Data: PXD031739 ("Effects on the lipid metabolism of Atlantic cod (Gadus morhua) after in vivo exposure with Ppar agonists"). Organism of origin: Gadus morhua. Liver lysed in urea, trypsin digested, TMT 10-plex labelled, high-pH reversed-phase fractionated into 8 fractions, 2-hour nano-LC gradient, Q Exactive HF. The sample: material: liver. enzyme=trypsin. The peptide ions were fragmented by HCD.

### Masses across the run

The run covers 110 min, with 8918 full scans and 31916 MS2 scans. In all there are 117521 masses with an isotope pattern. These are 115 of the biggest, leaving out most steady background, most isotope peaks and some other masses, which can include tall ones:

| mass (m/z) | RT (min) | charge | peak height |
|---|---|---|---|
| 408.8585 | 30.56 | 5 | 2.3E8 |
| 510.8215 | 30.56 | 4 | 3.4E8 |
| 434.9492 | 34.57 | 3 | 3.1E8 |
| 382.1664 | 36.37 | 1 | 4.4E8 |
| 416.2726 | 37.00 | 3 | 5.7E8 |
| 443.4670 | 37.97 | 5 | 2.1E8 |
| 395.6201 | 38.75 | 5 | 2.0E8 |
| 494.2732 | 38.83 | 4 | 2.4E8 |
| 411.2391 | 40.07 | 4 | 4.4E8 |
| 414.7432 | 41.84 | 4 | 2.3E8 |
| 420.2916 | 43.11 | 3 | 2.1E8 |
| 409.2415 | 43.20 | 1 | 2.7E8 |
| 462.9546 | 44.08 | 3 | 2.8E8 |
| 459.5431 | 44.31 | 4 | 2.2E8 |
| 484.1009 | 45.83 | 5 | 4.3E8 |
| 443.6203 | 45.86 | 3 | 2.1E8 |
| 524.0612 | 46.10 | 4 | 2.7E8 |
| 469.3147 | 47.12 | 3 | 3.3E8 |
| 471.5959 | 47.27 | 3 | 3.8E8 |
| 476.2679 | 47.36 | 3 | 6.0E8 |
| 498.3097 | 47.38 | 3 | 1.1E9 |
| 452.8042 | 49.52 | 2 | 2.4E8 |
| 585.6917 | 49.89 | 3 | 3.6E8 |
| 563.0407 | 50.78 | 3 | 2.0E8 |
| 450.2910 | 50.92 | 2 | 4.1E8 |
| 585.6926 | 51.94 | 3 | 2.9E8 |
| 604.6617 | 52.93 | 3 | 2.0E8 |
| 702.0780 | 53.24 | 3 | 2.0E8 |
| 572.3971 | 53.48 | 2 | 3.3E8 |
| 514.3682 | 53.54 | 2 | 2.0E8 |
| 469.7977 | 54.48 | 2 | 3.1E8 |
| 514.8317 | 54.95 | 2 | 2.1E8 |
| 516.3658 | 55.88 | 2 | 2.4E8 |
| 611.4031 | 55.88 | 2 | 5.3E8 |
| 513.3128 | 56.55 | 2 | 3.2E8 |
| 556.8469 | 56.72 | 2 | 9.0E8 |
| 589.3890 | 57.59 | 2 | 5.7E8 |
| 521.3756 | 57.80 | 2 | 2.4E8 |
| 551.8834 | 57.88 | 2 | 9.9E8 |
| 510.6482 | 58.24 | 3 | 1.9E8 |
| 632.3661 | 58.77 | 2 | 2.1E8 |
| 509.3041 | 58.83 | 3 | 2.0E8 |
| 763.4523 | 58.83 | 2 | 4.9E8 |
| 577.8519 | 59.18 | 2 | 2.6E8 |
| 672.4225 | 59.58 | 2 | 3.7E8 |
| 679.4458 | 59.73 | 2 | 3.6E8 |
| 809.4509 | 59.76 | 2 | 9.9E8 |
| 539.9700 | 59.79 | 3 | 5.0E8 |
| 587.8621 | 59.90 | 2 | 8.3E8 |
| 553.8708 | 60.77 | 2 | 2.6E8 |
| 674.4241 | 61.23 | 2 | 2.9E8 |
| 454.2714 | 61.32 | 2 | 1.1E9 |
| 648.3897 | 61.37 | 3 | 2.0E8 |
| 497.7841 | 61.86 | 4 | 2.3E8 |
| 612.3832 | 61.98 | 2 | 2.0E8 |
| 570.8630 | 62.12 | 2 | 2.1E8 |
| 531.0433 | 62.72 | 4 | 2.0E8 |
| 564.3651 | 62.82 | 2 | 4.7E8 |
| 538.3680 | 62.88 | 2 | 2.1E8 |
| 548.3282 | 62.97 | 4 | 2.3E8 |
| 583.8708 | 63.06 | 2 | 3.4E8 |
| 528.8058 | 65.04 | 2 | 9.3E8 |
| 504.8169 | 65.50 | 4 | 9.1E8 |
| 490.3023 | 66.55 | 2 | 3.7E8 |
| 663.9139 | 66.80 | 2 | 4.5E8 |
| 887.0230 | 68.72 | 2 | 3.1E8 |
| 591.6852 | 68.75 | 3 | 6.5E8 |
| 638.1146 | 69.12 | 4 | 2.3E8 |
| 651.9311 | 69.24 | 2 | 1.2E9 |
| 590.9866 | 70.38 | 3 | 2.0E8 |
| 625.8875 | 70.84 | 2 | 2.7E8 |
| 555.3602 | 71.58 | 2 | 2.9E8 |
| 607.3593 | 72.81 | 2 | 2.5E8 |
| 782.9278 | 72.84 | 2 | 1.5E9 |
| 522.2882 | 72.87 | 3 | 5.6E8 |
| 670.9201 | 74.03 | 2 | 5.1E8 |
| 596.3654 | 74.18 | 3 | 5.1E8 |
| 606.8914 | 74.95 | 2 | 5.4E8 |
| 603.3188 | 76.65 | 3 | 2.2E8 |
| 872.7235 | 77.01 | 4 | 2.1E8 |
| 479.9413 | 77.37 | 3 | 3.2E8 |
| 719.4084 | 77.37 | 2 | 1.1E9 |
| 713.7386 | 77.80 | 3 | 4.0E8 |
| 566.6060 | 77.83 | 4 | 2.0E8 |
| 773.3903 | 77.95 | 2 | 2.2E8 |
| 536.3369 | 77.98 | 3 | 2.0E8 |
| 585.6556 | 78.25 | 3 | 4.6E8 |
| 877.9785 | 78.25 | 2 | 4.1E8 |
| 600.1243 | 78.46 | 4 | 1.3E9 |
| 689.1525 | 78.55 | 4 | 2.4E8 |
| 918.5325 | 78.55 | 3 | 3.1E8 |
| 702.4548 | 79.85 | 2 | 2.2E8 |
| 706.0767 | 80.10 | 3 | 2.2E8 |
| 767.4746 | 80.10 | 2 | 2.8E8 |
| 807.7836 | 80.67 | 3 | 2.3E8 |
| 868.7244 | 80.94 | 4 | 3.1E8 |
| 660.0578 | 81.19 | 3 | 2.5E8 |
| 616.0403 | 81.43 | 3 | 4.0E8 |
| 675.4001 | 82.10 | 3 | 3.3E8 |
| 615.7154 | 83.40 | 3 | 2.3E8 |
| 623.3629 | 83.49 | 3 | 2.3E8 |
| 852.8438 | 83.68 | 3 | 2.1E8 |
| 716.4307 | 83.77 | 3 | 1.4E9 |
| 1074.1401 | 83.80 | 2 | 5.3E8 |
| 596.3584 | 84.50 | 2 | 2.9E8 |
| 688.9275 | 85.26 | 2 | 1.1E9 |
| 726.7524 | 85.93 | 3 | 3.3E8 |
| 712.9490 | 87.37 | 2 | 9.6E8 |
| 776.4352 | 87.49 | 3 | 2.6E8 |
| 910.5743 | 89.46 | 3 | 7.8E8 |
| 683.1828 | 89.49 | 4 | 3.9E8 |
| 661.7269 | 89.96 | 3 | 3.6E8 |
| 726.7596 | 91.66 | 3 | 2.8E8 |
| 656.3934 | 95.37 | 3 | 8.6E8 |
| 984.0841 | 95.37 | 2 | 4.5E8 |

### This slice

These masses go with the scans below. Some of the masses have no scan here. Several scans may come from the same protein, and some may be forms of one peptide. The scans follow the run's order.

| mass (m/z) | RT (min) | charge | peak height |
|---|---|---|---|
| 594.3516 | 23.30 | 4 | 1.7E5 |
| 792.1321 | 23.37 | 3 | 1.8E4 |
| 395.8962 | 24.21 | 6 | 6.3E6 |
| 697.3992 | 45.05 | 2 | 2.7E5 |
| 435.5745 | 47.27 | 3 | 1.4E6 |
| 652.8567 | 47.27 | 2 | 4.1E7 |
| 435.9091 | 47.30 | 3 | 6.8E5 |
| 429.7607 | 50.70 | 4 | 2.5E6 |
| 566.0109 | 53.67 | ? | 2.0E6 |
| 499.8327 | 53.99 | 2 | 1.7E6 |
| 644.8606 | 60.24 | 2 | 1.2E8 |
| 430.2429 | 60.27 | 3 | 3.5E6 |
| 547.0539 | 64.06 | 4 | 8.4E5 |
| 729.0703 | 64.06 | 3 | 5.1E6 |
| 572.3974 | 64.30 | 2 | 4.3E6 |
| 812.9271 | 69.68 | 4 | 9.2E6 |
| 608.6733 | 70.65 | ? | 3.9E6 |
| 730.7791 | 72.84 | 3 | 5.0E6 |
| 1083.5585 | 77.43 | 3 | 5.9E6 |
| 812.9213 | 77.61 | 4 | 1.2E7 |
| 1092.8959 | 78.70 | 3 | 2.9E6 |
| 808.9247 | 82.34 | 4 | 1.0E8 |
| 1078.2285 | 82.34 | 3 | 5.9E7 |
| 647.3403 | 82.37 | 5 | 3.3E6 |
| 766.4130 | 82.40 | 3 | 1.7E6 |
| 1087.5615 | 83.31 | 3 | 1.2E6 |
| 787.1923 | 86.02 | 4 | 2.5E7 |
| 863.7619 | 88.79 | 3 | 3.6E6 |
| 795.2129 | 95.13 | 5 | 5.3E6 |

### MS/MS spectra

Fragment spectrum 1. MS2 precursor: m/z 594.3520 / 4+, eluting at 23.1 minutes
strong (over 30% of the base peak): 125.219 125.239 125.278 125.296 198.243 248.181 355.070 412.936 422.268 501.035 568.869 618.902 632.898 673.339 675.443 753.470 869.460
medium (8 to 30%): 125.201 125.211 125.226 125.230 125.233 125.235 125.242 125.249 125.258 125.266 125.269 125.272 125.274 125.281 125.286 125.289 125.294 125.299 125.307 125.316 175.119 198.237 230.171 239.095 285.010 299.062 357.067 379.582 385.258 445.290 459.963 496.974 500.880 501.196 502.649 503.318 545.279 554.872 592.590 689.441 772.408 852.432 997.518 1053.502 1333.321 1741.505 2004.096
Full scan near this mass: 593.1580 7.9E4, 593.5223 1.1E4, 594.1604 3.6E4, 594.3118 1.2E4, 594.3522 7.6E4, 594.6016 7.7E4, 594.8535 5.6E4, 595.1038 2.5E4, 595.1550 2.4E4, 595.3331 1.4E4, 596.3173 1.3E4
Top candidate: (tmt)-K(tmt)RPAPQQIQPVQQQNR (confidence 95%)
Labelled peaks:
* 869.460 = y7
* 632.898 = b7 2+
* 422.268 = b7 3+
* 673.339 = y5
* 568.869 = b6 2+
* 753.470 = b9 2+
* 689.441 = b8 2+
* 502.649 = b9 3+
* 545.279 = y4
* 230.171 = cleaved tag
* 175.119 = y1
* 772.408 = y6
* 459.963 = b8 3+
* 379.582 = b6 3+
* 997.518 = y8
* 852.432 = y7-NH3

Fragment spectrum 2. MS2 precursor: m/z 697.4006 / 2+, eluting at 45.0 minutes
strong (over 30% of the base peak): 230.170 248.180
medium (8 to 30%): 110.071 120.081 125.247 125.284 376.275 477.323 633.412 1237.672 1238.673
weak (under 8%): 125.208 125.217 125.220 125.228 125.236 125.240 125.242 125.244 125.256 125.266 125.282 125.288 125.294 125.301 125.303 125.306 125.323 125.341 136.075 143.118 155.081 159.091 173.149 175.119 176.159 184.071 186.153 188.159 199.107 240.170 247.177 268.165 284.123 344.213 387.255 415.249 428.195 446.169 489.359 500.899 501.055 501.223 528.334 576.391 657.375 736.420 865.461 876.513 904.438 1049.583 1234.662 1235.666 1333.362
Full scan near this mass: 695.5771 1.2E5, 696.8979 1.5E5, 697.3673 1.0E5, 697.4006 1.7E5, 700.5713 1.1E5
Top candidate: (tmt)-NALESC(cam)LK(tmt) via the M+1 peak (confidence 70%)
Labelled peaks:
* 230.170 = cleaved tag
* 376.275 = y1
* 344.213 = b1
* 415.249 = b2
* 736.420 = y4
* 657.375 = b4
* 528.334 = b3
* 387.255 = a2
* 865.461 = y5
* 489.359 = y2
* 1049.583 = y7
* 904.438 = b6

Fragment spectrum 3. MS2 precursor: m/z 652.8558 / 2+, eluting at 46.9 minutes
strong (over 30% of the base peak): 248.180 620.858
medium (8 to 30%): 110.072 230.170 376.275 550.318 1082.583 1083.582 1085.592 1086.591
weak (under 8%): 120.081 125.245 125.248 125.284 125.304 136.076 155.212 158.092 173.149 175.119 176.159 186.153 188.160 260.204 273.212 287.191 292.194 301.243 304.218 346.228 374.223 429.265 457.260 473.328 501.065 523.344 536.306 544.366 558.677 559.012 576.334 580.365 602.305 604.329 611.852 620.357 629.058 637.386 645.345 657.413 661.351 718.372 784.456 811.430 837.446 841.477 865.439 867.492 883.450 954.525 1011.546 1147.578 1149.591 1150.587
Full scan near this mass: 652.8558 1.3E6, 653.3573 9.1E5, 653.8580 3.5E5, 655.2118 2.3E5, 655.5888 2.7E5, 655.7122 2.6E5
Top candidate: (tmt)-GSM(ox)FGGFK(tmt) (confidence 90%)
Labelled peaks:
* 620.858 = precursor-CH4SO 2+
* 230.170 = cleaved tag
* 376.275 = y1
* 620.357 = y4-NH3
* 637.386 = y4
* 120.081 = F immonium
* 784.456 = y5
* 346.228 = a2
* 374.223 = b2
* 580.365 = y3
* 287.191 = b1
* 457.260 = b3-CH4SO
* 867.492 = y6-CH4SO
* 718.372 = b6-CH4SO
* 604.329 = b4-CH4SO
* 865.439 = b7-CH4SO
* 954.525 = y7-CH4SO
* 523.344 = y2
* 661.351 = b5-CH4SO

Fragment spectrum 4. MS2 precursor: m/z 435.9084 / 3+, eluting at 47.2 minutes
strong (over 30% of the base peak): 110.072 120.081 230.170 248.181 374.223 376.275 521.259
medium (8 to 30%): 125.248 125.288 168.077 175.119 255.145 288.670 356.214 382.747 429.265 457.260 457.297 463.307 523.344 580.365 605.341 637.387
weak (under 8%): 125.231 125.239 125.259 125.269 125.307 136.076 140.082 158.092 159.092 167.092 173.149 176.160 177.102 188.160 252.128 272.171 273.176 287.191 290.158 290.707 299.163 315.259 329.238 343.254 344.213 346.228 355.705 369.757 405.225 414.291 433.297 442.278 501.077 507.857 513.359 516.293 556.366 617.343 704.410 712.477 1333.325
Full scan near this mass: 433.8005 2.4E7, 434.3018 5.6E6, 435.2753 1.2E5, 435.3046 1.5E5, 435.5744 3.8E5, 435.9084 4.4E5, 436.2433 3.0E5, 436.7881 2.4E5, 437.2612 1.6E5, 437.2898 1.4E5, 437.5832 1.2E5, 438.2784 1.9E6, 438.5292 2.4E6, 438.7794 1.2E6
Top candidate: (tmt)-GSM(ox)FGGFK(tmt) via the M+1 peak (confidence 99%)
Labelled peaks:
* 120.081 = F immonium
* 376.275 = y1
* 230.170 = cleaved tag
* 521.259 = b3
* 374.223 = b2
* 580.365 = y3
* 356.214 = b2-H2O
* 637.387 = y4
* 523.344 = y2
* 457.260 = b3-CH4SO
* 346.228 = a2
* 287.191 = b1

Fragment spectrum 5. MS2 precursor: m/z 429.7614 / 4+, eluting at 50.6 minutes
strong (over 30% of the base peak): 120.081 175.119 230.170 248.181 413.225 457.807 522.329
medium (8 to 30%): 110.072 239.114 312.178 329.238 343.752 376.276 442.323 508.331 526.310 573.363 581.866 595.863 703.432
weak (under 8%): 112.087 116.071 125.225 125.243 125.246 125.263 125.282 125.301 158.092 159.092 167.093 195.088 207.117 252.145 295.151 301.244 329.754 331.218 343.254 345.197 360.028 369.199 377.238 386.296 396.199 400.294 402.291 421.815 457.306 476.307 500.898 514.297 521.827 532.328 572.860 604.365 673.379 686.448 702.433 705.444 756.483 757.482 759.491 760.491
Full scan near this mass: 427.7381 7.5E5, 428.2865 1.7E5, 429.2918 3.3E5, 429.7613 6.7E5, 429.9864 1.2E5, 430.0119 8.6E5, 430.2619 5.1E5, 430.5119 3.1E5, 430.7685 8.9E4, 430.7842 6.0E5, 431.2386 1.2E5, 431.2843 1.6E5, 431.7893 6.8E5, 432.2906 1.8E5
Top candidate: (tmt)-VK(tmt)LDEFITHR (confidence 99%)
Labelled peaks:
* 457.807 = b4 2+
* 522.329 = b5 2+
* 120.081 = F immonium
* 413.225 = y3
* 175.119 = y1
* 230.170 = cleaved tag
* 110.072 = H immonium
* 526.310 = y4
* 312.178 = y2
* 343.752 = b2 2+
* 595.863 = b6 2+
* 329.238 = b1
* 239.114 = int(TH)
* 158.092 = y1-NH3
* 400.294 = b3 2+
* 295.151 = y2-NH3
* 301.244 = a1
* 396.199 = y3-NH3
* 112.087 = R-NH3 immonium
* 673.379 = y5
* 207.117 = y3 2+

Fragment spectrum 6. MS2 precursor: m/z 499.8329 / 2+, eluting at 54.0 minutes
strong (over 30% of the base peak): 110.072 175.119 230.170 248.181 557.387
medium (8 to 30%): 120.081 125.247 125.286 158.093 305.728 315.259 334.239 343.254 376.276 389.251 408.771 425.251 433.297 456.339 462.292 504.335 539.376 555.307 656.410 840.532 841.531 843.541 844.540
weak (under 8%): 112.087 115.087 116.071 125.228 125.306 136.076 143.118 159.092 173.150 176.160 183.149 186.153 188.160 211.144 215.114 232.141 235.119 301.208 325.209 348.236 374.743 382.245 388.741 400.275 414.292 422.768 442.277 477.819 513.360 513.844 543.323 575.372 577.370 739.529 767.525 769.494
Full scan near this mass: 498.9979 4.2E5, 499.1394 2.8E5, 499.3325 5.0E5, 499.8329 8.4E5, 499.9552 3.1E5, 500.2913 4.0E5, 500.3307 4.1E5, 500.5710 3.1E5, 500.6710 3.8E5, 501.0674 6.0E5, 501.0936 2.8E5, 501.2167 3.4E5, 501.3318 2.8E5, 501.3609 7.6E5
Top candidate: (tmt)-ILTPLGR (confidence 95%)
Labelled peaks:
* 230.170 = cleaved tag
* 557.387 = b3
* 175.119 = y1
* 343.254 = b1
* 315.259 = a1
* 456.339 = b2
* 656.410 = y6
* 158.093 = y1-NH3
* 425.251 = y4-NH3
* 539.376 = b3-H2O
* 442.277 = y4
* 112.087 = R-NH3 immonium
* 767.525 = b5
* 543.323 = y5
* 215.114 = y2-NH3
* 739.529 = a5
* 232.141 = y2

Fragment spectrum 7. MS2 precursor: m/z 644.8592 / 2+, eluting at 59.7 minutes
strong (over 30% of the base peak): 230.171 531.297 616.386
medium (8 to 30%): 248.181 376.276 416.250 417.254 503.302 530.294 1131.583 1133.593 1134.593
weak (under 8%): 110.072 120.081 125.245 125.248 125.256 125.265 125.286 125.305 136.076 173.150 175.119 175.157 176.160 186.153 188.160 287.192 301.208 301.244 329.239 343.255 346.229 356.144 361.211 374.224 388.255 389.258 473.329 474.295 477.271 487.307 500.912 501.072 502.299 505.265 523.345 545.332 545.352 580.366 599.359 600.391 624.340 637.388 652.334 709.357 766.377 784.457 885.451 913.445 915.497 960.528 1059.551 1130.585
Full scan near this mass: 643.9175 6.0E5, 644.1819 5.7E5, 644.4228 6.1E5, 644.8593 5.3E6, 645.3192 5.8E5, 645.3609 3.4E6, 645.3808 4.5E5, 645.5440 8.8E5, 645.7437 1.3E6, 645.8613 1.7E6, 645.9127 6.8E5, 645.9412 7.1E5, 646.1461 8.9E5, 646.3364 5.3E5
Against scan 3, this peptide measures about 15.99 Da lighter. The peaks in common include scan 3's b1, b2, y1, y2, y3, y4 and y5.
Top candidate: (tmt)-GSMFGGFK(tmt) (confidence 90%)
Labelled peaks:
* 230.171 = cleaved tag
* 376.276 = y1
* 784.457 = y5
* 637.388 = y4
* 505.265 = b3
* 374.224 = b2
* 120.081 = F immonium
* 766.377 = b6
* 477.271 = a3
* 652.334 = b4
* 624.340 = a4
* 287.192 = b1
* 709.357 = b5
* 580.366 = y3
* 913.445 = b7
* 885.451 = a7
* 346.229 = a2
* 523.345 = y2
* 915.497 = y6

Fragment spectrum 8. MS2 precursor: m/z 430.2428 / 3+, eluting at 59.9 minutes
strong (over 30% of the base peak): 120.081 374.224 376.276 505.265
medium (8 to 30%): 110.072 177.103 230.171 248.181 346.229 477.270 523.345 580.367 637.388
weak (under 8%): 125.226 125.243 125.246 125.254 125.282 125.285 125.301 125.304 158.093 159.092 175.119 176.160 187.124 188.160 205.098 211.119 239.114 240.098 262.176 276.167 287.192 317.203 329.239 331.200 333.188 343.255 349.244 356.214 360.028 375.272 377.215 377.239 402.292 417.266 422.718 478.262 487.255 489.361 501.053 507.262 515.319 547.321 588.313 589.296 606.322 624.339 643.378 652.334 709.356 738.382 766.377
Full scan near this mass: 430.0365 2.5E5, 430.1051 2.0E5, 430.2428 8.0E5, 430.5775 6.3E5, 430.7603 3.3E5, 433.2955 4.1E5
Same neutral mass as scan 7, at another charge and at about the same time. Shared peaks include that scan's b3, b4, b5, b6, y1, y2, y3 and y4.
Top candidate: (tmt)-GSMFGGFK(tmt) (confidence 99%)
Labelled peaks:
* 120.081 = F immonium
* 376.276 = y1
* 505.265 = b3
* 374.224 = b2
* 230.171 = cleaved tag
* 477.270 = a3
* 637.388 = y4
* 523.345 = y2
* 580.367 = y3
* 346.229 = a2
* 177.103 = int(FG-CO)
* 652.334 = b4
* 709.356 = b5
* 766.377 = b6
* 624.339 = a4
* 287.192 = b1
* 205.098 = int(FG)
* 262.176 = y2 2+
* 738.382 = a6
* 487.255 = b3-H2O
* 356.214 = b2-H2O

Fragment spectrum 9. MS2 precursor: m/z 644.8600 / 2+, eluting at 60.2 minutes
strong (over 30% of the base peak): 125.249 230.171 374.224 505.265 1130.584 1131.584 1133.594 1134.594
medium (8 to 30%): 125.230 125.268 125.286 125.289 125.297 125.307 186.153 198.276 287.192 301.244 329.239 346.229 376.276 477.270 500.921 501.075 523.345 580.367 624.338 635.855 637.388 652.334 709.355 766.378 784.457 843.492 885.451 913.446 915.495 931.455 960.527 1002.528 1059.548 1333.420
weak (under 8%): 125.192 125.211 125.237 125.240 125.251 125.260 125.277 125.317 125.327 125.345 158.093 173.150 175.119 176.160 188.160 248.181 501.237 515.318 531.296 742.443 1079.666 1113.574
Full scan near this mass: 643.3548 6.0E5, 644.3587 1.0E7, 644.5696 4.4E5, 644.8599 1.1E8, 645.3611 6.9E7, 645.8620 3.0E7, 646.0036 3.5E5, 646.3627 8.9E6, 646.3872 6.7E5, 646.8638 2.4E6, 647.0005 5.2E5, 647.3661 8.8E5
The same neutral mass as scan 8, in a different charge state and at about the same time. The peaks in common include scan 8's b3, b4, b5, b6, y1, y2, y3 and y4.
Top candidate: (tmt)-GSMFGGFK(tmt) (confidence 99%)
Labelled peaks:
* 230.171 = cleaved tag
* 505.265 = b3
* 374.224 = b2
* 376.276 = y1
* 784.457 = y5
* 637.388 = y4
* 652.334 = b4
* 624.338 = a4
* 885.451 = a7
* 709.355 = b5
* 580.367 = y3
* 766.378 = b6
* 913.446 = b7
* 477.270 = a3
* 346.229 = a2
* 523.345 = y2
* 287.192 = b1
* 1002.528 = y7
* 635.855 = precursor-H2O 2+
* 915.495 = y6

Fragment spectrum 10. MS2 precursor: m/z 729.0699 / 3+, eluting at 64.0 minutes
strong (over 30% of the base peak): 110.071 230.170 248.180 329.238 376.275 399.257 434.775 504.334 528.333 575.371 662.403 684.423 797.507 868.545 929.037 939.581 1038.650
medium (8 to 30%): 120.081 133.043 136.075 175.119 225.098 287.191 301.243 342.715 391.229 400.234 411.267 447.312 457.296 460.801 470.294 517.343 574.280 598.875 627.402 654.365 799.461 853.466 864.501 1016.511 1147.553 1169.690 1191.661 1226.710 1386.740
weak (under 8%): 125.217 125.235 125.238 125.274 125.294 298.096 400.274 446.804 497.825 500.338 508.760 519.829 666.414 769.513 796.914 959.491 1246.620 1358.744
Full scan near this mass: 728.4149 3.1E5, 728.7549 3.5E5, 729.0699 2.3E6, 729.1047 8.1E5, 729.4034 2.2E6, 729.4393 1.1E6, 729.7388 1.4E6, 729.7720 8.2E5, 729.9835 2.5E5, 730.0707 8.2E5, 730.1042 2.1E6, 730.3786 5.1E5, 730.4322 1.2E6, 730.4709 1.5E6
Top candidate: (tmt)-GLGAVGLAAVMGC(cam)HSAGAK(tmt) (confidence 99%)
Labelled peaks:
* 230.170 = cleaved tag
* 662.403 = y5
* 684.423 = b6
* 939.581 = b9
* 575.371 = y4
* 110.071 = H immonium
* 504.334 = y3
* 376.275 = y1
* 868.545 = b8
* 797.507 = b7
* 1038.650 = b10
* 528.333 = b4
* 799.461 = y6
* 627.402 = b5
* 1016.511 = y8
* 1147.553 = y9
* 400.234 = y6 2+
* 447.312 = y2
* 1169.690 = b11
* 1386.740 = b13
* 391.229 = y6-H2O 2+
* 225.098 = int(HS)
* 574.280 = y9 2+
* 1226.710 = b12
* 457.296 = b3
* 287.191 = b1
* 133.043 = C(cam) immonium
* 400.274 = b2
* 666.414 = b6-H2O
* 769.513 = a7
* 508.760 = y8 2+
* 959.491 = y7
* 298.096 = int(C(cam)H)
* 1246.620 = y10
* 796.914 = b15-H2O 2+
* 500.338 = a4
* 1358.744 = a13

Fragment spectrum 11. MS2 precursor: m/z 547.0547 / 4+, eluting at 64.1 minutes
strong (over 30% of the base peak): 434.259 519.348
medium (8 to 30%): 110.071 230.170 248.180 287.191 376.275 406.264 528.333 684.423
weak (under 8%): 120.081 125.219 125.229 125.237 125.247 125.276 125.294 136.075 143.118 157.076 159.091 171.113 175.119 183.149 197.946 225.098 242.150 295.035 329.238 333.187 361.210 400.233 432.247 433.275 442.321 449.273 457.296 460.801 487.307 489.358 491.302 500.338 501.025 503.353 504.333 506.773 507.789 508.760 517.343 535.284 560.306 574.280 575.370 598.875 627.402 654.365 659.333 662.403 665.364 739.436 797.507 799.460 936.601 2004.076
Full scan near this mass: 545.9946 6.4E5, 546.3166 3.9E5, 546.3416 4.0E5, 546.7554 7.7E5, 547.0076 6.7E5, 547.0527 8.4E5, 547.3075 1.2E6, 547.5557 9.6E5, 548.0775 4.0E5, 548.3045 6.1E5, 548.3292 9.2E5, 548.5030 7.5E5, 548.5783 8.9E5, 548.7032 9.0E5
The same neutral mass as scan 10, in a different charge state and at about the same time. Shared peaks include that scan's y1, y3, y4, y5, y6, y6 2+, y8 2+ and y9 2+.
Top candidate: (tmt)-GLGAVGLAAVMGC(cam)HSAGAK(tmt) (confidence 99%)
Labelled peaks:
* 684.423 = b6
* 230.170 = cleaved tag
* 376.275 = y1
* 110.071 = H immonium
* 287.191 = b1
* 528.333 = b4
* 662.403 = y5
* 504.333 = y3
* 575.370 = y4
* 627.402 = b5
* 797.507 = b7
* 574.280 = y9 2+
* 457.296 = b3
* 799.460 = y6
* 500.338 = a4
* 508.760 = y8 2+
* 400.233 = y6 2+
* 487.307 = y3-NH3
* 659.333 = y11 2+
* 242.150 = int(LGA)

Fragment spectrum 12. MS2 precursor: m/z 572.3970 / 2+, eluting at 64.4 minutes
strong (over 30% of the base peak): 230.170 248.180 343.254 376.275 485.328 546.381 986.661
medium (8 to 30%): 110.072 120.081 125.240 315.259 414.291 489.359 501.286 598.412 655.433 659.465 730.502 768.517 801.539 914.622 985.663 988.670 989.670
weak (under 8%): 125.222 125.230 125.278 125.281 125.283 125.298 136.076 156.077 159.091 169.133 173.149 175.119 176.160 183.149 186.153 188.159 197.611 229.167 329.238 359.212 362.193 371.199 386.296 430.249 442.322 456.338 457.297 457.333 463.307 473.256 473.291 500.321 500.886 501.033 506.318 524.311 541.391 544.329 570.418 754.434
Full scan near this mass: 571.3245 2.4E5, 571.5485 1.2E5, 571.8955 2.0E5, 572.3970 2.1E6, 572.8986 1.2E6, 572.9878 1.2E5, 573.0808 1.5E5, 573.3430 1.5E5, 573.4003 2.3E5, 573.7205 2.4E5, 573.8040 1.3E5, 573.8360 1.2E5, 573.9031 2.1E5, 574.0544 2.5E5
Top candidate: (tmt)-LAALGLK(tmt) (confidence 99%)
Labelled peaks:
* 230.170 = cleaved tag
* 376.275 = y1
* 343.254 = b1
* 485.328 = b3
* 546.381 = y3
* 801.539 = y6
* 414.291 = b2
* 315.259 = a1
* 659.465 = y4
* 730.502 = y5
* 598.412 = b4
* 655.433 = b5
* 489.359 = y2
* 768.517 = b6
* 570.418 = a4
* 386.296 = a2
* 457.333 = a3

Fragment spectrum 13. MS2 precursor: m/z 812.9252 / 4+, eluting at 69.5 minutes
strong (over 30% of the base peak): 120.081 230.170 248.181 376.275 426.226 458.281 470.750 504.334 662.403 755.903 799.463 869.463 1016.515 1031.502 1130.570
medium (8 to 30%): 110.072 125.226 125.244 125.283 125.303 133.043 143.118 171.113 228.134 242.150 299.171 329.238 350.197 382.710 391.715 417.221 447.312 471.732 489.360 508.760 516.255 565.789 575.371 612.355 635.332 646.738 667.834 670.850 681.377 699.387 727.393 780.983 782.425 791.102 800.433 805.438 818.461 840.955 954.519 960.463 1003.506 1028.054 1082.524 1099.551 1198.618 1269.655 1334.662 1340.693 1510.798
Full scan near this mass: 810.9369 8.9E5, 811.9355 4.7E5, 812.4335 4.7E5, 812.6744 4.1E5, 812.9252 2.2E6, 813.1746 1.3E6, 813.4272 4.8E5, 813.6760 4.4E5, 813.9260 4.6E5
Compared with scan 11, this peptide measures about 1063.48 Da heavier. The peaks in common include scan 11's y1, y3, y4, y5, y6 and y8 2+.
Top candidate: (tmt)-VEPGSTC(cam)AVFGLGAVGLAAVM(ox)GC(cam)HSAGAK(tmt) (confidence 99%)
Labelled peaks:
* 1031.502 = b8
* 120.081 = F immonium
* 458.281 = b2
* 1130.570 = b9
* 376.275 = y1
* 230.170 = cleaved tag
* 799.463 = y6
* 662.403 = y5
* 1016.515 = y8
* 504.334 = y3
* 699.387 = b5
* 575.371 = y4
* 612.355 = b4
* 1099.551 = y9-CH4SO
* 960.463 = b7
* 1269.655 = y11-CH4SO
* 1340.693 = y12-CH4SO
* 800.433 = b6
* 782.425 = b6-H2O
* 110.072 = H immonium
* 133.043 = C(cam) immonium
* 1334.662 = b11
* 471.732 = y7-NH3 2+
* 1198.618 = y10-CH4SO
* 508.760 = y8 2+
* 1003.506 = a8
* 228.134 = int(GLG)
* 1510.798 = y14-CH4SO
* 143.118 = int(AV-CO)
* 681.377 = b5-H2O
* 242.150 = int(LGA)
* 299.171 = int(GLGA)
* 329.238 = b1
* 447.312 = y2
* 171.113 = int(AV)

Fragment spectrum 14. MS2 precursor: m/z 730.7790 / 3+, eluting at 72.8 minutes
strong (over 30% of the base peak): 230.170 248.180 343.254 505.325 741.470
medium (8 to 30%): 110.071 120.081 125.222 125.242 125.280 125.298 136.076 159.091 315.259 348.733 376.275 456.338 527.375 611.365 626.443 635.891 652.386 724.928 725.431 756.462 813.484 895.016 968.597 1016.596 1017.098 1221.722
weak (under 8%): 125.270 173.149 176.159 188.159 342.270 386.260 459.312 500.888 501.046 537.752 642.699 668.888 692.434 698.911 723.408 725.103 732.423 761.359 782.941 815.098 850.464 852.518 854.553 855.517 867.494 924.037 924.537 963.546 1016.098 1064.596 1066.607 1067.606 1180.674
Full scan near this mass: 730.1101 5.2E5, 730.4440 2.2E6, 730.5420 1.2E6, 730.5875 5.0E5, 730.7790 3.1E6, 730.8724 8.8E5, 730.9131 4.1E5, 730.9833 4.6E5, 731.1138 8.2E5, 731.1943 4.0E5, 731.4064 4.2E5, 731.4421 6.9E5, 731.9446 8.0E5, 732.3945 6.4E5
Top candidate: (tmt)-IIAVDLNPDK(tmt)FEK(tmt) via the M+1 peak (confidence 99%)
Labelled peaks:
* 230.170 = cleaved tag
* 343.254 = b1
* 741.470 = b5
* 376.275 = y1
* 611.365 = y6 2+
* 315.259 = a1
* 527.375 = b3
* 456.338 = b2
* 725.431 = y8 2+ iso1
* 120.081 = F immonium
* 724.928 = y8 2+
* 1221.722 = y6
* 652.386 = y3
* 968.597 = b7
* 626.443 = b4
* 924.537 = y12 2+ iso1
* 867.494 = y11 2+
* 924.037 = y12 2+
* 854.553 = b6
* 1180.674 = b9

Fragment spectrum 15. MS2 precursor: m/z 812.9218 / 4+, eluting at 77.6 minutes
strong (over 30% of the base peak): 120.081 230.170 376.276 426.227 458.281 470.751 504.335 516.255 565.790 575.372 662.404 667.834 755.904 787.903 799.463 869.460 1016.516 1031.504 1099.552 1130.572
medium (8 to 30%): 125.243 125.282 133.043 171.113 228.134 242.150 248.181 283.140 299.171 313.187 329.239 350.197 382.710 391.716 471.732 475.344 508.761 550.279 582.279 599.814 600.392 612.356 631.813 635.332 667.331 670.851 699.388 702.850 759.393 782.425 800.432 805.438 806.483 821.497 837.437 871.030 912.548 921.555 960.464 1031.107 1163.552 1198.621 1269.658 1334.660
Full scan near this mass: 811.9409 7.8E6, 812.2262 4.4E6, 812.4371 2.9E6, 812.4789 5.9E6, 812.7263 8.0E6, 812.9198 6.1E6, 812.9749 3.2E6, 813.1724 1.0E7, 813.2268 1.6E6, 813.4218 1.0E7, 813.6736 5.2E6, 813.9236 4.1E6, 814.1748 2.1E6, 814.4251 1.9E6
The same precursor as scan 13, but 8 min later. Recurring here: that scan's b11, y1, y3, y4, y5, y6, y8 and y8 2+.
Top candidate: (tmt)-VEPGSTC(cam)AVFGLGAVGLAAVM(ox)GC(cam)HSAGAK(tmt) (confidence 99%)
Labelled peaks:
* 1031.504 = b8
* 1130.572 = b9
* 662.404 = y5
* 376.276 = y1
* 458.281 = b2
* 504.335 = y3
* 120.081 = F immonium
* 787.903 = y14 2+
* 575.372 = y4
* 1016.516 = y8
* 755.904 = y14-CH4SO 2+
* 1099.552 = y9-CH4SO
* 799.463 = y6
* 230.170 = cleaved tag
* 702.850 = y12 2+
* 699.388 = b5
* 960.464 = b7
* 800.432 = b6
* 1334.660 = b11
* 635.332 = y11-CH4SO 2+
* 782.425 = b6-H2O
* 1163.552 = y9
* 612.356 = b4
* 670.851 = y12-CH4SO 2+
* 837.437 = y15 2+
* 582.279 = y9 2+
* 242.150 = int(LGA)
* 550.279 = y9-CH4SO 2+
* 667.331 = y11 2+
* 631.813 = y10 2+
* 228.134 = int(GLG)
* 805.438 = y15-CH4SO 2+
* 171.113 = int(AV)
* 1198.621 = y10-CH4SO
* 599.814 = y10-CH4SO 2+
* 133.043 = C(cam) immonium
* 1269.658 = y11-CH4SO
* 508.761 = y8 2+
* 313.187 = int(GLAA)
* 299.171 = int(GLGA)
* 759.393 = y13 2+
* 329.239 = b1

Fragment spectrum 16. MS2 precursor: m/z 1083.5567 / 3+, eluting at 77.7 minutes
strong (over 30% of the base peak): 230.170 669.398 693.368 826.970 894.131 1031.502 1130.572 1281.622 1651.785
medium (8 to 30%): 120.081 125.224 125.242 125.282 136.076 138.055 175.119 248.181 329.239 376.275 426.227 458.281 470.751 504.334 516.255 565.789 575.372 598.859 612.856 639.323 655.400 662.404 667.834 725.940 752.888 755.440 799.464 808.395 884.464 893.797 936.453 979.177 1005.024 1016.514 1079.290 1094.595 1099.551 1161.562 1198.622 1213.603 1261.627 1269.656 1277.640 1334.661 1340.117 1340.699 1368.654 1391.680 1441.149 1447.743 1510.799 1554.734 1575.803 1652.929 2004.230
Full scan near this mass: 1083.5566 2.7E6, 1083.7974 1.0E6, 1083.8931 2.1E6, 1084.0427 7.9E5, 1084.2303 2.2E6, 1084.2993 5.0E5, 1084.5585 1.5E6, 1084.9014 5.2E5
The same neutral mass as scan 15, at another charge and at about the same time. The peaks in common include scan 15's b9, b11, y1, y3, y4, y5, y6 and y8.
Top candidate: (tmt)-VEPGSTC(cam)AVFGLGAVGLAAVM(ox)GC(cam)HSAGAK(tmt) (confidence 99%)
Labelled peaks:
* 230.170 = cleaved tag
* 1130.572 = b9
* 1031.502 = b8
* 458.281 = b2
* 662.404 = y5
* 1099.551 = y9-CH4SO
* 1016.514 = y8
* 1340.699 = y12-CH4SO
* 504.334 = y3
* 376.275 = y1
* 575.372 = y4
* 799.464 = y6
* 1269.656 = y11-CH4SO
* 120.081 = F immonium
* 1334.661 = b11
* 1277.640 = b10
* 329.239 = b1
* 1510.799 = y14-CH4SO
* 1447.743 = b12
* 1575.803 = b14
* 1198.622 = y10-CH4SO

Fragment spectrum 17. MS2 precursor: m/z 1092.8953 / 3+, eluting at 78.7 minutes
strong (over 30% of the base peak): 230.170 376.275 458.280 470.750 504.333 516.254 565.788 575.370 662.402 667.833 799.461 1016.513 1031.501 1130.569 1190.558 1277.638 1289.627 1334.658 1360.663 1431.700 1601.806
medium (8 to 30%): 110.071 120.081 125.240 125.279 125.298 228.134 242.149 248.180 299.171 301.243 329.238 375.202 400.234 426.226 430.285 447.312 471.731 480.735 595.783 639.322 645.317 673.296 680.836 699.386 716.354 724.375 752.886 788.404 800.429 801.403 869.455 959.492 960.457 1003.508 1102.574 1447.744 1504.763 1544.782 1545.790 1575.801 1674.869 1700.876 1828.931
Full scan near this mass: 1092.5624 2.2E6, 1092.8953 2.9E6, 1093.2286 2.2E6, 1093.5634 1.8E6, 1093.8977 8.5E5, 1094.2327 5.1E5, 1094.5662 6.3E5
Top candidate: unidentified

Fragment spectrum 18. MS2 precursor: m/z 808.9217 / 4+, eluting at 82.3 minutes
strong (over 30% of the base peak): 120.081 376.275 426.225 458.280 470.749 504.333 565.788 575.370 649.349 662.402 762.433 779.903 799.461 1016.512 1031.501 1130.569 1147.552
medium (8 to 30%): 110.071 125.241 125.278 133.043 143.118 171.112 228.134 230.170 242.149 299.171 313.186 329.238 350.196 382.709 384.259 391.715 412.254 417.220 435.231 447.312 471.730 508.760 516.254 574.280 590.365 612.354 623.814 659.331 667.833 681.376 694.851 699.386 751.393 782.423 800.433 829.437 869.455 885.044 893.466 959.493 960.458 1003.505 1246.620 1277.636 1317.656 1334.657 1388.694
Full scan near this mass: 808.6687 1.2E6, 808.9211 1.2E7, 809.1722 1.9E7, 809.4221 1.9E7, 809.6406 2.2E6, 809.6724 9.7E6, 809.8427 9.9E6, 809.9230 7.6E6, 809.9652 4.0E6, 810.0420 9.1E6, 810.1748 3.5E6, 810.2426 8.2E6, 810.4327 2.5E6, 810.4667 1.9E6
Relative to scan 16, the neutral mass is about 15.99 Da lighter. The peaks in common include scan 16's b10, b11, y1, y3, y4, y5, y6 and y8.
Top candidate: (tmt)-VEPGSTC(cam)AVFGLGAVGLAAVMGC(cam)HSAGAK(tmt) (confidence 99%)
Labelled peaks:
* 1031.501 = b8
* 662.402 = y5
* 1016.512 = y8
* 1147.552 = y9
* 458.280 = b2
* 1130.569 = b9
* 504.333 = y3
* 575.370 = y4
* 120.081 = F immonium
* 779.903 = y14 2+
* 799.461 = y6
* 376.275 = y1
* 230.170 = cleaved tag
* 699.386 = b5
* 694.851 = y12 2+
* 612.354 = b4
* 242.149 = int(LGA)
* 1246.620 = y10
* 574.280 = y9 2+
* 1317.656 = y11
* 782.423 = b6-H2O
* 659.331 = y11 2+
* 960.458 = b7
* 800.433 = b6
* 893.466 = y17 2+
* 1388.694 = y12
* 1334.657 = b11
* 829.437 = y15 2+
* 623.814 = y10 2+
* 133.043 = C(cam) immonium
* 313.186 = int(GLAA)
* 959.493 = y7
* 228.134 = int(GLG)
* 299.171 = int(GLGA)
* 171.112 = int(AV)
* 110.071 = H immonium
* 143.118 = int(AV-CO)
* 447.312 = y2
* 1003.505 = a8
* 508.760 = y8 2+
* 681.376 = b5-H2O
* 751.393 = y13 2+
* 329.238 = b1
* 1277.636 = b10

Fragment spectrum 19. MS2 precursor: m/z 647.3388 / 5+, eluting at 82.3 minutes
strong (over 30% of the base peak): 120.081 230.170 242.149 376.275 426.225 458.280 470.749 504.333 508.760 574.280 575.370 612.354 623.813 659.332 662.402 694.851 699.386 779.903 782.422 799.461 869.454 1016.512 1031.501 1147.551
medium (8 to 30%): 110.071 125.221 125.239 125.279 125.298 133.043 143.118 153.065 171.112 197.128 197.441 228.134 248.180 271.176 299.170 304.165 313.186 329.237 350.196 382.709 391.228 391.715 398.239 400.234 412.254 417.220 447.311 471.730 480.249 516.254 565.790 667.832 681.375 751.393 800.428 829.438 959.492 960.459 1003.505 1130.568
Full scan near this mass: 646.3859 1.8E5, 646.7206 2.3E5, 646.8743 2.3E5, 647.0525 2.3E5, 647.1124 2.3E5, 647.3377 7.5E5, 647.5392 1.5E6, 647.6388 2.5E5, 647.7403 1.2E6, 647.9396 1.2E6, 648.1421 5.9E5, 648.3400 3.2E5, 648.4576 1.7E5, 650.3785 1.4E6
The same neutral mass as scan 18, in a different charge state and at about the same time. Recurring here: scan 18's y9, y9 2+, y10 2+, y11 2+, y12 2+, y13 2+, y14 2+ and y15 2+.
Top candidate: (tmt)-VEPGSTC(cam)AVFGLGAVGLAAVMGC(cam)HSAGAK(tmt) (confidence 99%)
Labelled peaks:
* 662.402 = y5
* 458.280 = b2
* 504.333 = y3
* 574.280 = y9 2+
* 575.370 = y4
* 376.275 = y1
* 1031.501 = b8
* 612.354 = b4
* 659.332 = y11 2+
* 779.903 = y14 2+
* 120.081 = F immonium
* 699.386 = b5
* 694.851 = y12 2+
* 508.760 = y8 2+
* 1016.512 = y8
* 230.170 = cleaved tag
* 242.149 = int(LGA)
* 799.461 = y6
* 782.422 = b6-H2O
* 623.813 = y10 2+
* 1147.551 = y9
* 133.043 = C(cam) immonium
* 143.118 = int(AV-CO)
* 1130.568 = b9
* 171.112 = int(AV)
* 400.234 = y6 2+
* 110.071 = H immonium
* 800.428 = b6
* 681.375 = b5-H2O
* 228.134 = int(GLG)
* 960.459 = b7
* 299.170 = int(GLGA)
* 313.186 = int(GLAA)
* 447.311 = y2
* 329.237 = b1
* 829.438 = y15 2+
* 751.393 = y13 2+
* 959.492 = y7
* 391.228 = y6-H2O 2+
* 304.165 = int(VFG)
* 1003.505 = a8
* 480.249 = y7 2+

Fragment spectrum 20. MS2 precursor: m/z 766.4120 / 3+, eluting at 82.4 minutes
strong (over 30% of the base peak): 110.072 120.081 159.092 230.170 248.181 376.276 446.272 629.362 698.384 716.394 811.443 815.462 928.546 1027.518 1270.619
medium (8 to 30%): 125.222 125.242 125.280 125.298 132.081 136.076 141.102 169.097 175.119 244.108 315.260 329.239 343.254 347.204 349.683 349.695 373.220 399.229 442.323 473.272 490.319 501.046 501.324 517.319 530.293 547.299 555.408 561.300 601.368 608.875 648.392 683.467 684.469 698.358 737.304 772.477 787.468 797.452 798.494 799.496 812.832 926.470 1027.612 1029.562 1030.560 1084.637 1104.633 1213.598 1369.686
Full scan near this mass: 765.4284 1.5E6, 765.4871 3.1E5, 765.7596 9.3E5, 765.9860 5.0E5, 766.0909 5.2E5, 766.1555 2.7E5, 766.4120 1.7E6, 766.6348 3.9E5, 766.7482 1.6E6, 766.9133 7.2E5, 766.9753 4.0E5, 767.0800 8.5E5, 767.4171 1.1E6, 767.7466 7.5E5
Top candidate: (tmt)-GWGVSVLVGWTDLHDVATR (confidence 99%)
Labelled peaks:
* 716.394 = b5
* 815.462 = b6
* 230.170 = cleaved tag
* 159.092 = W immonium
* 928.546 = b7
* 1270.619 = y11
* 446.272 = y4
* 110.072 = H immonium
* 698.384 = b5-H2O
* 811.443 = y7
* 629.362 = b4
* 1027.518 = y9
* 561.300 = y5
* 530.293 = b3
* 926.470 = y8
* 175.119 = y1
* 797.452 = b6-H2O
* 787.468 = a6
* 1084.637 = b9
* 698.358 = y6
* 1213.598 = y10
* 1369.686 = y12
* 1027.612 = b8
* 244.108 = int(WG)
* 347.204 = y3
* 601.368 = a4
* 349.683 = y6 2+
* 473.272 = b2

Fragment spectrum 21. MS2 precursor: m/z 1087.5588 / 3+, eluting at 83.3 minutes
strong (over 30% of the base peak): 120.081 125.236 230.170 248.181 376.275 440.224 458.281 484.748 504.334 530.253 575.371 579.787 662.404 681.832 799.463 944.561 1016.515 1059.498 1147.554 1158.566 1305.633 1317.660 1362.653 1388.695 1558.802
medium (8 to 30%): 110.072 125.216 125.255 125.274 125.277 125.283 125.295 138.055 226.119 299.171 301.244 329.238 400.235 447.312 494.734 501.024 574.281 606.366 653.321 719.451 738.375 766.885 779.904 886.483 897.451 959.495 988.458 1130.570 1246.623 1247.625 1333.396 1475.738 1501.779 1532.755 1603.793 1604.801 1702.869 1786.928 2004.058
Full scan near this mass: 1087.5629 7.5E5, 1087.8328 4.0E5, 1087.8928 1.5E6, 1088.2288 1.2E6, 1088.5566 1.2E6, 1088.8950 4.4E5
Relative to scan 18, the neutral mass is about 28.00 Da heavier. The peaks in common include that scan's y7, y8, y9, y9 2+, y10, y11, y12 and y14 2+. Shifted by that mass: scan 18's b7 to 988.458, b8 to 1059.498, b9 to 1158.566, b10 to 1305.633, b11 to 1362.653.
Top candidate: (tmt)-VEPGS(fo)TC(cam)AVFGLGAVGLAAVMGC(cam)HSAGAK(tmt) (confidence 75%); alternatively (tmt)-VEPGST(fo)C(cam)AVFGLGAVGLAAVMGC(cam)HSAGAK(tmt) (confidence 10%)
Labelled peaks for the leading candidate:
* 1158.566 = b9
* 1059.498 = b8
* 662.404 = y5
* 458.281 = b2
* 1147.554 = y9
* 230.170 = cleaved tag
* 1016.515 = y8
* 504.334 = y3
* 376.275 = y1
* 575.371 = y4
* 120.081 = F immonium
* 1362.653 = b11
* 799.463 = y6
* 1317.660 = y11
* 1558.802 = y14
* 1388.695 = y12
* 1305.633 = b10
* 1247.625 = y10 iso1
* 329.238 = b1
* 1246.623 = y10
* 110.072 = H immonium
* 988.458 = b7
* 1475.738 = b12
* 574.281 = y9 2+
* 447.312 = y2
* 959.495 = y7
* 1130.570 = a9
* 1604.801 = b14 iso1
* 301.244 = a1
* 299.171 = int(GLGA)
* 1603.793 = b14
* 779.904 = y14 2+
* 1532.755 = b13
* 400.235 = y6 2+
* 1702.869 = b15
* 1501.779 = y13

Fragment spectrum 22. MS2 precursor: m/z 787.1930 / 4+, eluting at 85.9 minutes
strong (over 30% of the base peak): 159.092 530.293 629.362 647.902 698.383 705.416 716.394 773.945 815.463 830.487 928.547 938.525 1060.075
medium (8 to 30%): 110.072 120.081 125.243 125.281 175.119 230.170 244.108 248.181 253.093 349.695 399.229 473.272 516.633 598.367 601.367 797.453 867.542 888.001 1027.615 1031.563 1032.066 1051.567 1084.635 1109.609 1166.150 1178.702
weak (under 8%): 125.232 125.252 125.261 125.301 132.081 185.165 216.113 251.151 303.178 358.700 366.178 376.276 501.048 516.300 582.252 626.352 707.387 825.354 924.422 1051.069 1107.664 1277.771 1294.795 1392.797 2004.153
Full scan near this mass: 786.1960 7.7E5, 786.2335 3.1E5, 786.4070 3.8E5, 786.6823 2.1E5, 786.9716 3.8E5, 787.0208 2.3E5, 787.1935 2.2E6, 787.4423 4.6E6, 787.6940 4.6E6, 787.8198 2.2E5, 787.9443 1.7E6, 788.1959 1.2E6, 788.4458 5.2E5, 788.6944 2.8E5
Compared with scan 20, the neutral mass is about 848.53 Da heavier. Recurring here: scan 20's b3, b4, b5, b6, b7, b8, b9 and y1. Moved by the same mass, divided by the ion's charge: scan 20's y4 to 1294.795 (y12 here), y6 2+ to 773.945 (y14 2+ here).
Top candidate: (tmt)-GWGVSVLVGWTDLHDVATRPIQLIAGR (confidence 99%)
Labelled peaks:
* 815.463 = b6
* 716.394 = b5
* 1060.075 = y19 2+
* 928.547 = b7
* 698.383 = b5-H2O
* 830.487 = y15 2+
* 647.902 = y12 2+
* 938.525 = y17 2+
* 159.092 = W immonium
* 629.362 = b4
* 705.416 = y13 2+
* 773.945 = y14 2+
* 530.293 = b3
* 867.542 = y8
* 888.001 = y16 2+
* 1109.609 = y20 2+
* 1032.066 = y18 2+ iso1
* 797.453 = b6-H2O
* 1084.635 = b9
* 110.072 = H immonium
* 1031.563 = y18 2+
* 175.119 = y1
* 1027.615 = b8
* 230.170 = cleaved tag
* 244.108 = int(WG)
* 516.633 = y14 3+ iso1
* 1051.567 = y19-NH3 2+
* 598.367 = y11 2+
* 1178.702 = y11-NH3
* 601.367 = a4
* 473.272 = b2
* 253.093 = int(HD)
* 1166.150 = y21 2+
* 216.113 = int(WG-CO)
* 516.300 = y14 3+
* 1392.797 = y13-NH3
* 1294.795 = y12
* 366.178 = int(DLH)
* 1107.664 = y10-NH3
* 1277.771 = y12-NH3
* 303.178 = y3
* 251.151 = int(LH)
* 1051.069 = y19-H2O 2+

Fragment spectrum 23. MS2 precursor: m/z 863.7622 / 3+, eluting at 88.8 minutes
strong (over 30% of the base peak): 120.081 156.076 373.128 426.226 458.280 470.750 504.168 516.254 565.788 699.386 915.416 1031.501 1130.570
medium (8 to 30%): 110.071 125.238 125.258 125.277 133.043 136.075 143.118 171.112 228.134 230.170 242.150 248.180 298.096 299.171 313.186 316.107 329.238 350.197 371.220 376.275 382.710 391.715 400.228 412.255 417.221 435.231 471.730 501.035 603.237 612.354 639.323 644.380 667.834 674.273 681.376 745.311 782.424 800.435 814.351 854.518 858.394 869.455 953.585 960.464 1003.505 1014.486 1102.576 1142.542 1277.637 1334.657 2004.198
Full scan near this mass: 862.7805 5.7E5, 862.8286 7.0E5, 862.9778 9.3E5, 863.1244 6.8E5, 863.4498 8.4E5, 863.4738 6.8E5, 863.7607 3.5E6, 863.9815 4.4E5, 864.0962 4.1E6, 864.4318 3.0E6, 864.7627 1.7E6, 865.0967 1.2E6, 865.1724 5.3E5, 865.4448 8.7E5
Compared with scan 19, this peptide measures about 643.39 Da lighter. Shared peaks include scan 19's b1, b2, b4, b5, b6, b7, b8 and b9. Moved by the same mass: scan 19's y7 to 316.107 (y2 here), y8 to 373.128 (y3 here), y9 to 504.168 (y4 here).
Top candidate: (tmt)-VEPGSTC(cam)AVFGLGAVGLAAVMGC(cam)H (confidence 99%)
Labelled peaks:
* 1031.501 = b8
* 504.168 = y4
* 1130.570 = b9
* 156.076 = y1
* 458.280 = b2
* 373.128 = y3
* 120.081 = F immonium
* 915.416 = y9
* 699.386 = b5
* 230.170 = cleaved tag
* 603.237 = y5
* 316.107 = y2
* 960.464 = b7
* 674.273 = y6
* 745.311 = y7
* 110.071 = H immonium
* 133.043 = C(cam) immonium
* 612.354 = b4
* 782.424 = b6-H2O
* 800.435 = b6
* 242.150 = int(LGA)
* 1334.657 = b11
* 329.238 = b1
* 171.112 = int(AV)
* 228.134 = int(GLG)
* 1142.542 = y12
* 313.186 = int(GLAA)
* 1277.637 = b10
* 299.171 = int(GLGA)
* 1014.486 = y10
* 681.376 = b5-H2O
* 298.096 = y2-H2O
* 143.118 = int(AV-CO)
* 1003.505 = a8
* 858.394 = y8
* 1102.576 = a9

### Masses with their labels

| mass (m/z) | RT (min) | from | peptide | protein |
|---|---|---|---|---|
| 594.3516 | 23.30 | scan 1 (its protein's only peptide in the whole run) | (tmt)-K(tmt)RPAPQQIQPVQQQNR | smarcd1 (rests on one peptide) |
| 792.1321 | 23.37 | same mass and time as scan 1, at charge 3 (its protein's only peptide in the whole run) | (tmt)-K(tmt)RPAPQQIQPVQQQNR | smarcd1 (rests on one peptide) |
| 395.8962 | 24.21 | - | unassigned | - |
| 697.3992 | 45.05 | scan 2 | (tmt)-NALESC(cam)LK(tmt) via the M+1 peak (uncertain) | Alcohol dehydrogenase 8b (A0A8C4ZCS5), if the peptide is right |
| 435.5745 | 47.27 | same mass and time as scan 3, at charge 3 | (tmt)-GSM(ox)FGGFK(tmt) | Alcohol dehydrogenase 8b (A0A8C4ZCS5) |
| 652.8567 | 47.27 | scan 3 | (tmt)-GSM(ox)FGGFK(tmt) | Alcohol dehydrogenase 8b (A0A8C4ZCS5) |
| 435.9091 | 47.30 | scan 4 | (tmt)-GSM(ox)FGGFK(tmt) via the M+1 peak | Alcohol dehydrogenase 8b (A0A8C4ZCS5) |
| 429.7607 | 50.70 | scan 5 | (tmt)-VK(tmt)LDEFITHR | Alcohol dehydrogenase 8b (A0A8C4ZCS5) |
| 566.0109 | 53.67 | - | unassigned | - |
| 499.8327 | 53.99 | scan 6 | (tmt)-ILTPLGR | PGAM5 |
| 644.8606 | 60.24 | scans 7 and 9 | (tmt)-GSMFGGFK(tmt) | Alcohol dehydrogenase 8b (A0A8C4ZCS5) |
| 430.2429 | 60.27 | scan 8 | (tmt)-GSMFGGFK(tmt) | Alcohol dehydrogenase 8b (A0A8C4ZCS5) |
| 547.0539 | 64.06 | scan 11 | (tmt)-GLGAVGLAAVMGC(cam)HSAGAK(tmt) | Alcohol dehydrogenase 8b (A0A8C4ZCS5) |
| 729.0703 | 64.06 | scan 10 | (tmt)-GLGAVGLAAVMGC(cam)HSAGAK(tmt) | Alcohol dehydrogenase 8b (A0A8C4ZCS5) |
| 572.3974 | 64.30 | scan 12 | (tmt)-LAALGLK(tmt) | PGAM5 |
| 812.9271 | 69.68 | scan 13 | (tmt)-VEPGSTC(cam)AVFGLGAVGLAAVM(ox)GC(cam)HSAGAK(tmt) | Alcohol dehydrogenase 8b (A0A8C4ZCS5) |
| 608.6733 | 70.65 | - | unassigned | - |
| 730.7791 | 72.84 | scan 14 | (tmt)-IIAVDLNPDK(tmt)FEK(tmt) via the M+1 peak | Alcohol dehydrogenase 8b (A0A8C4ZCS5) |
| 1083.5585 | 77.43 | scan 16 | (tmt)-VEPGSTC(cam)AVFGLGAVGLAAVM(ox)GC(cam)HSAGAK(tmt) | Alcohol dehydrogenase 8b (A0A8C4ZCS5) |
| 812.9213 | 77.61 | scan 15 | (tmt)-VEPGSTC(cam)AVFGLGAVGLAAVM(ox)GC(cam)HSAGAK(tmt) | Alcohol dehydrogenase 8b (A0A8C4ZCS5) |
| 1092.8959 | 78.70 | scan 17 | unassigned | - |
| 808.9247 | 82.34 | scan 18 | (tmt)-VEPGSTC(cam)AVFGLGAVGLAAVMGC(cam)HSAGAK(tmt) | Alcohol dehydrogenase 8b (A0A8C4ZCS5) |
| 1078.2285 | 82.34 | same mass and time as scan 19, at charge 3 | (tmt)-VEPGSTC(cam)AVFGLGAVGLAAVMGC(cam)HSAGAK(tmt) | Alcohol dehydrogenase 8b (A0A8C4ZCS5) |
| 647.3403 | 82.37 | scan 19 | (tmt)-VEPGSTC(cam)AVFGLGAVGLAAVMGC(cam)HSAGAK(tmt) | Alcohol dehydrogenase 8b (A0A8C4ZCS5) |
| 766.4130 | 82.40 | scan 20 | (tmt)-GWGVSVLVGWTDLHDVATR | Alcohol dehydrogenase 8b (A0A8C4ZCS5) |
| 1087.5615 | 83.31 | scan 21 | (tmt)-VEPGS(fo)TC(cam)AVFGLGAVGLAAVMGC(cam)HSAGAK(tmt) (site uncertain) | Alcohol dehydrogenase 8b (A0A8C4ZCS5) |
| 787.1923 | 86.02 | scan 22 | (tmt)-GWGVSVLVGWTDLHDVATRPIQLIAGR | Alcohol dehydrogenase 8b (A0A8C4ZCS5) |
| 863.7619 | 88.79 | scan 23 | (tmt)-VEPGSTC(cam)AVFGLGAVGLAAVMGC(cam)H | Alcohol dehydrogenase 8b (A0A8C4ZCS5) |
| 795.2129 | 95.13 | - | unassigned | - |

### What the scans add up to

- Scans 3, 4, 5, 7, 8, 9, 10, 11, 13, 14, 15, 16, 18, 19, 20, 21, 22 and 23: 8 peptides of Alcohol dehydrogenase 8b (LOC115543782, A0A8C4ZCS5). These scans cover residues 191-219, 221-233, 287-313, 317-324 and 341-350 of its 376 residues. Scan 2 may belong here too.
- Scans 6 and 12: 2 peptides of Serine/threonine-protein phosphatase PGAM5, mitochondrial (PGAM5, A0A8C4Z803). These scans cover residues 130-136 and 146-152 of its 300 residues.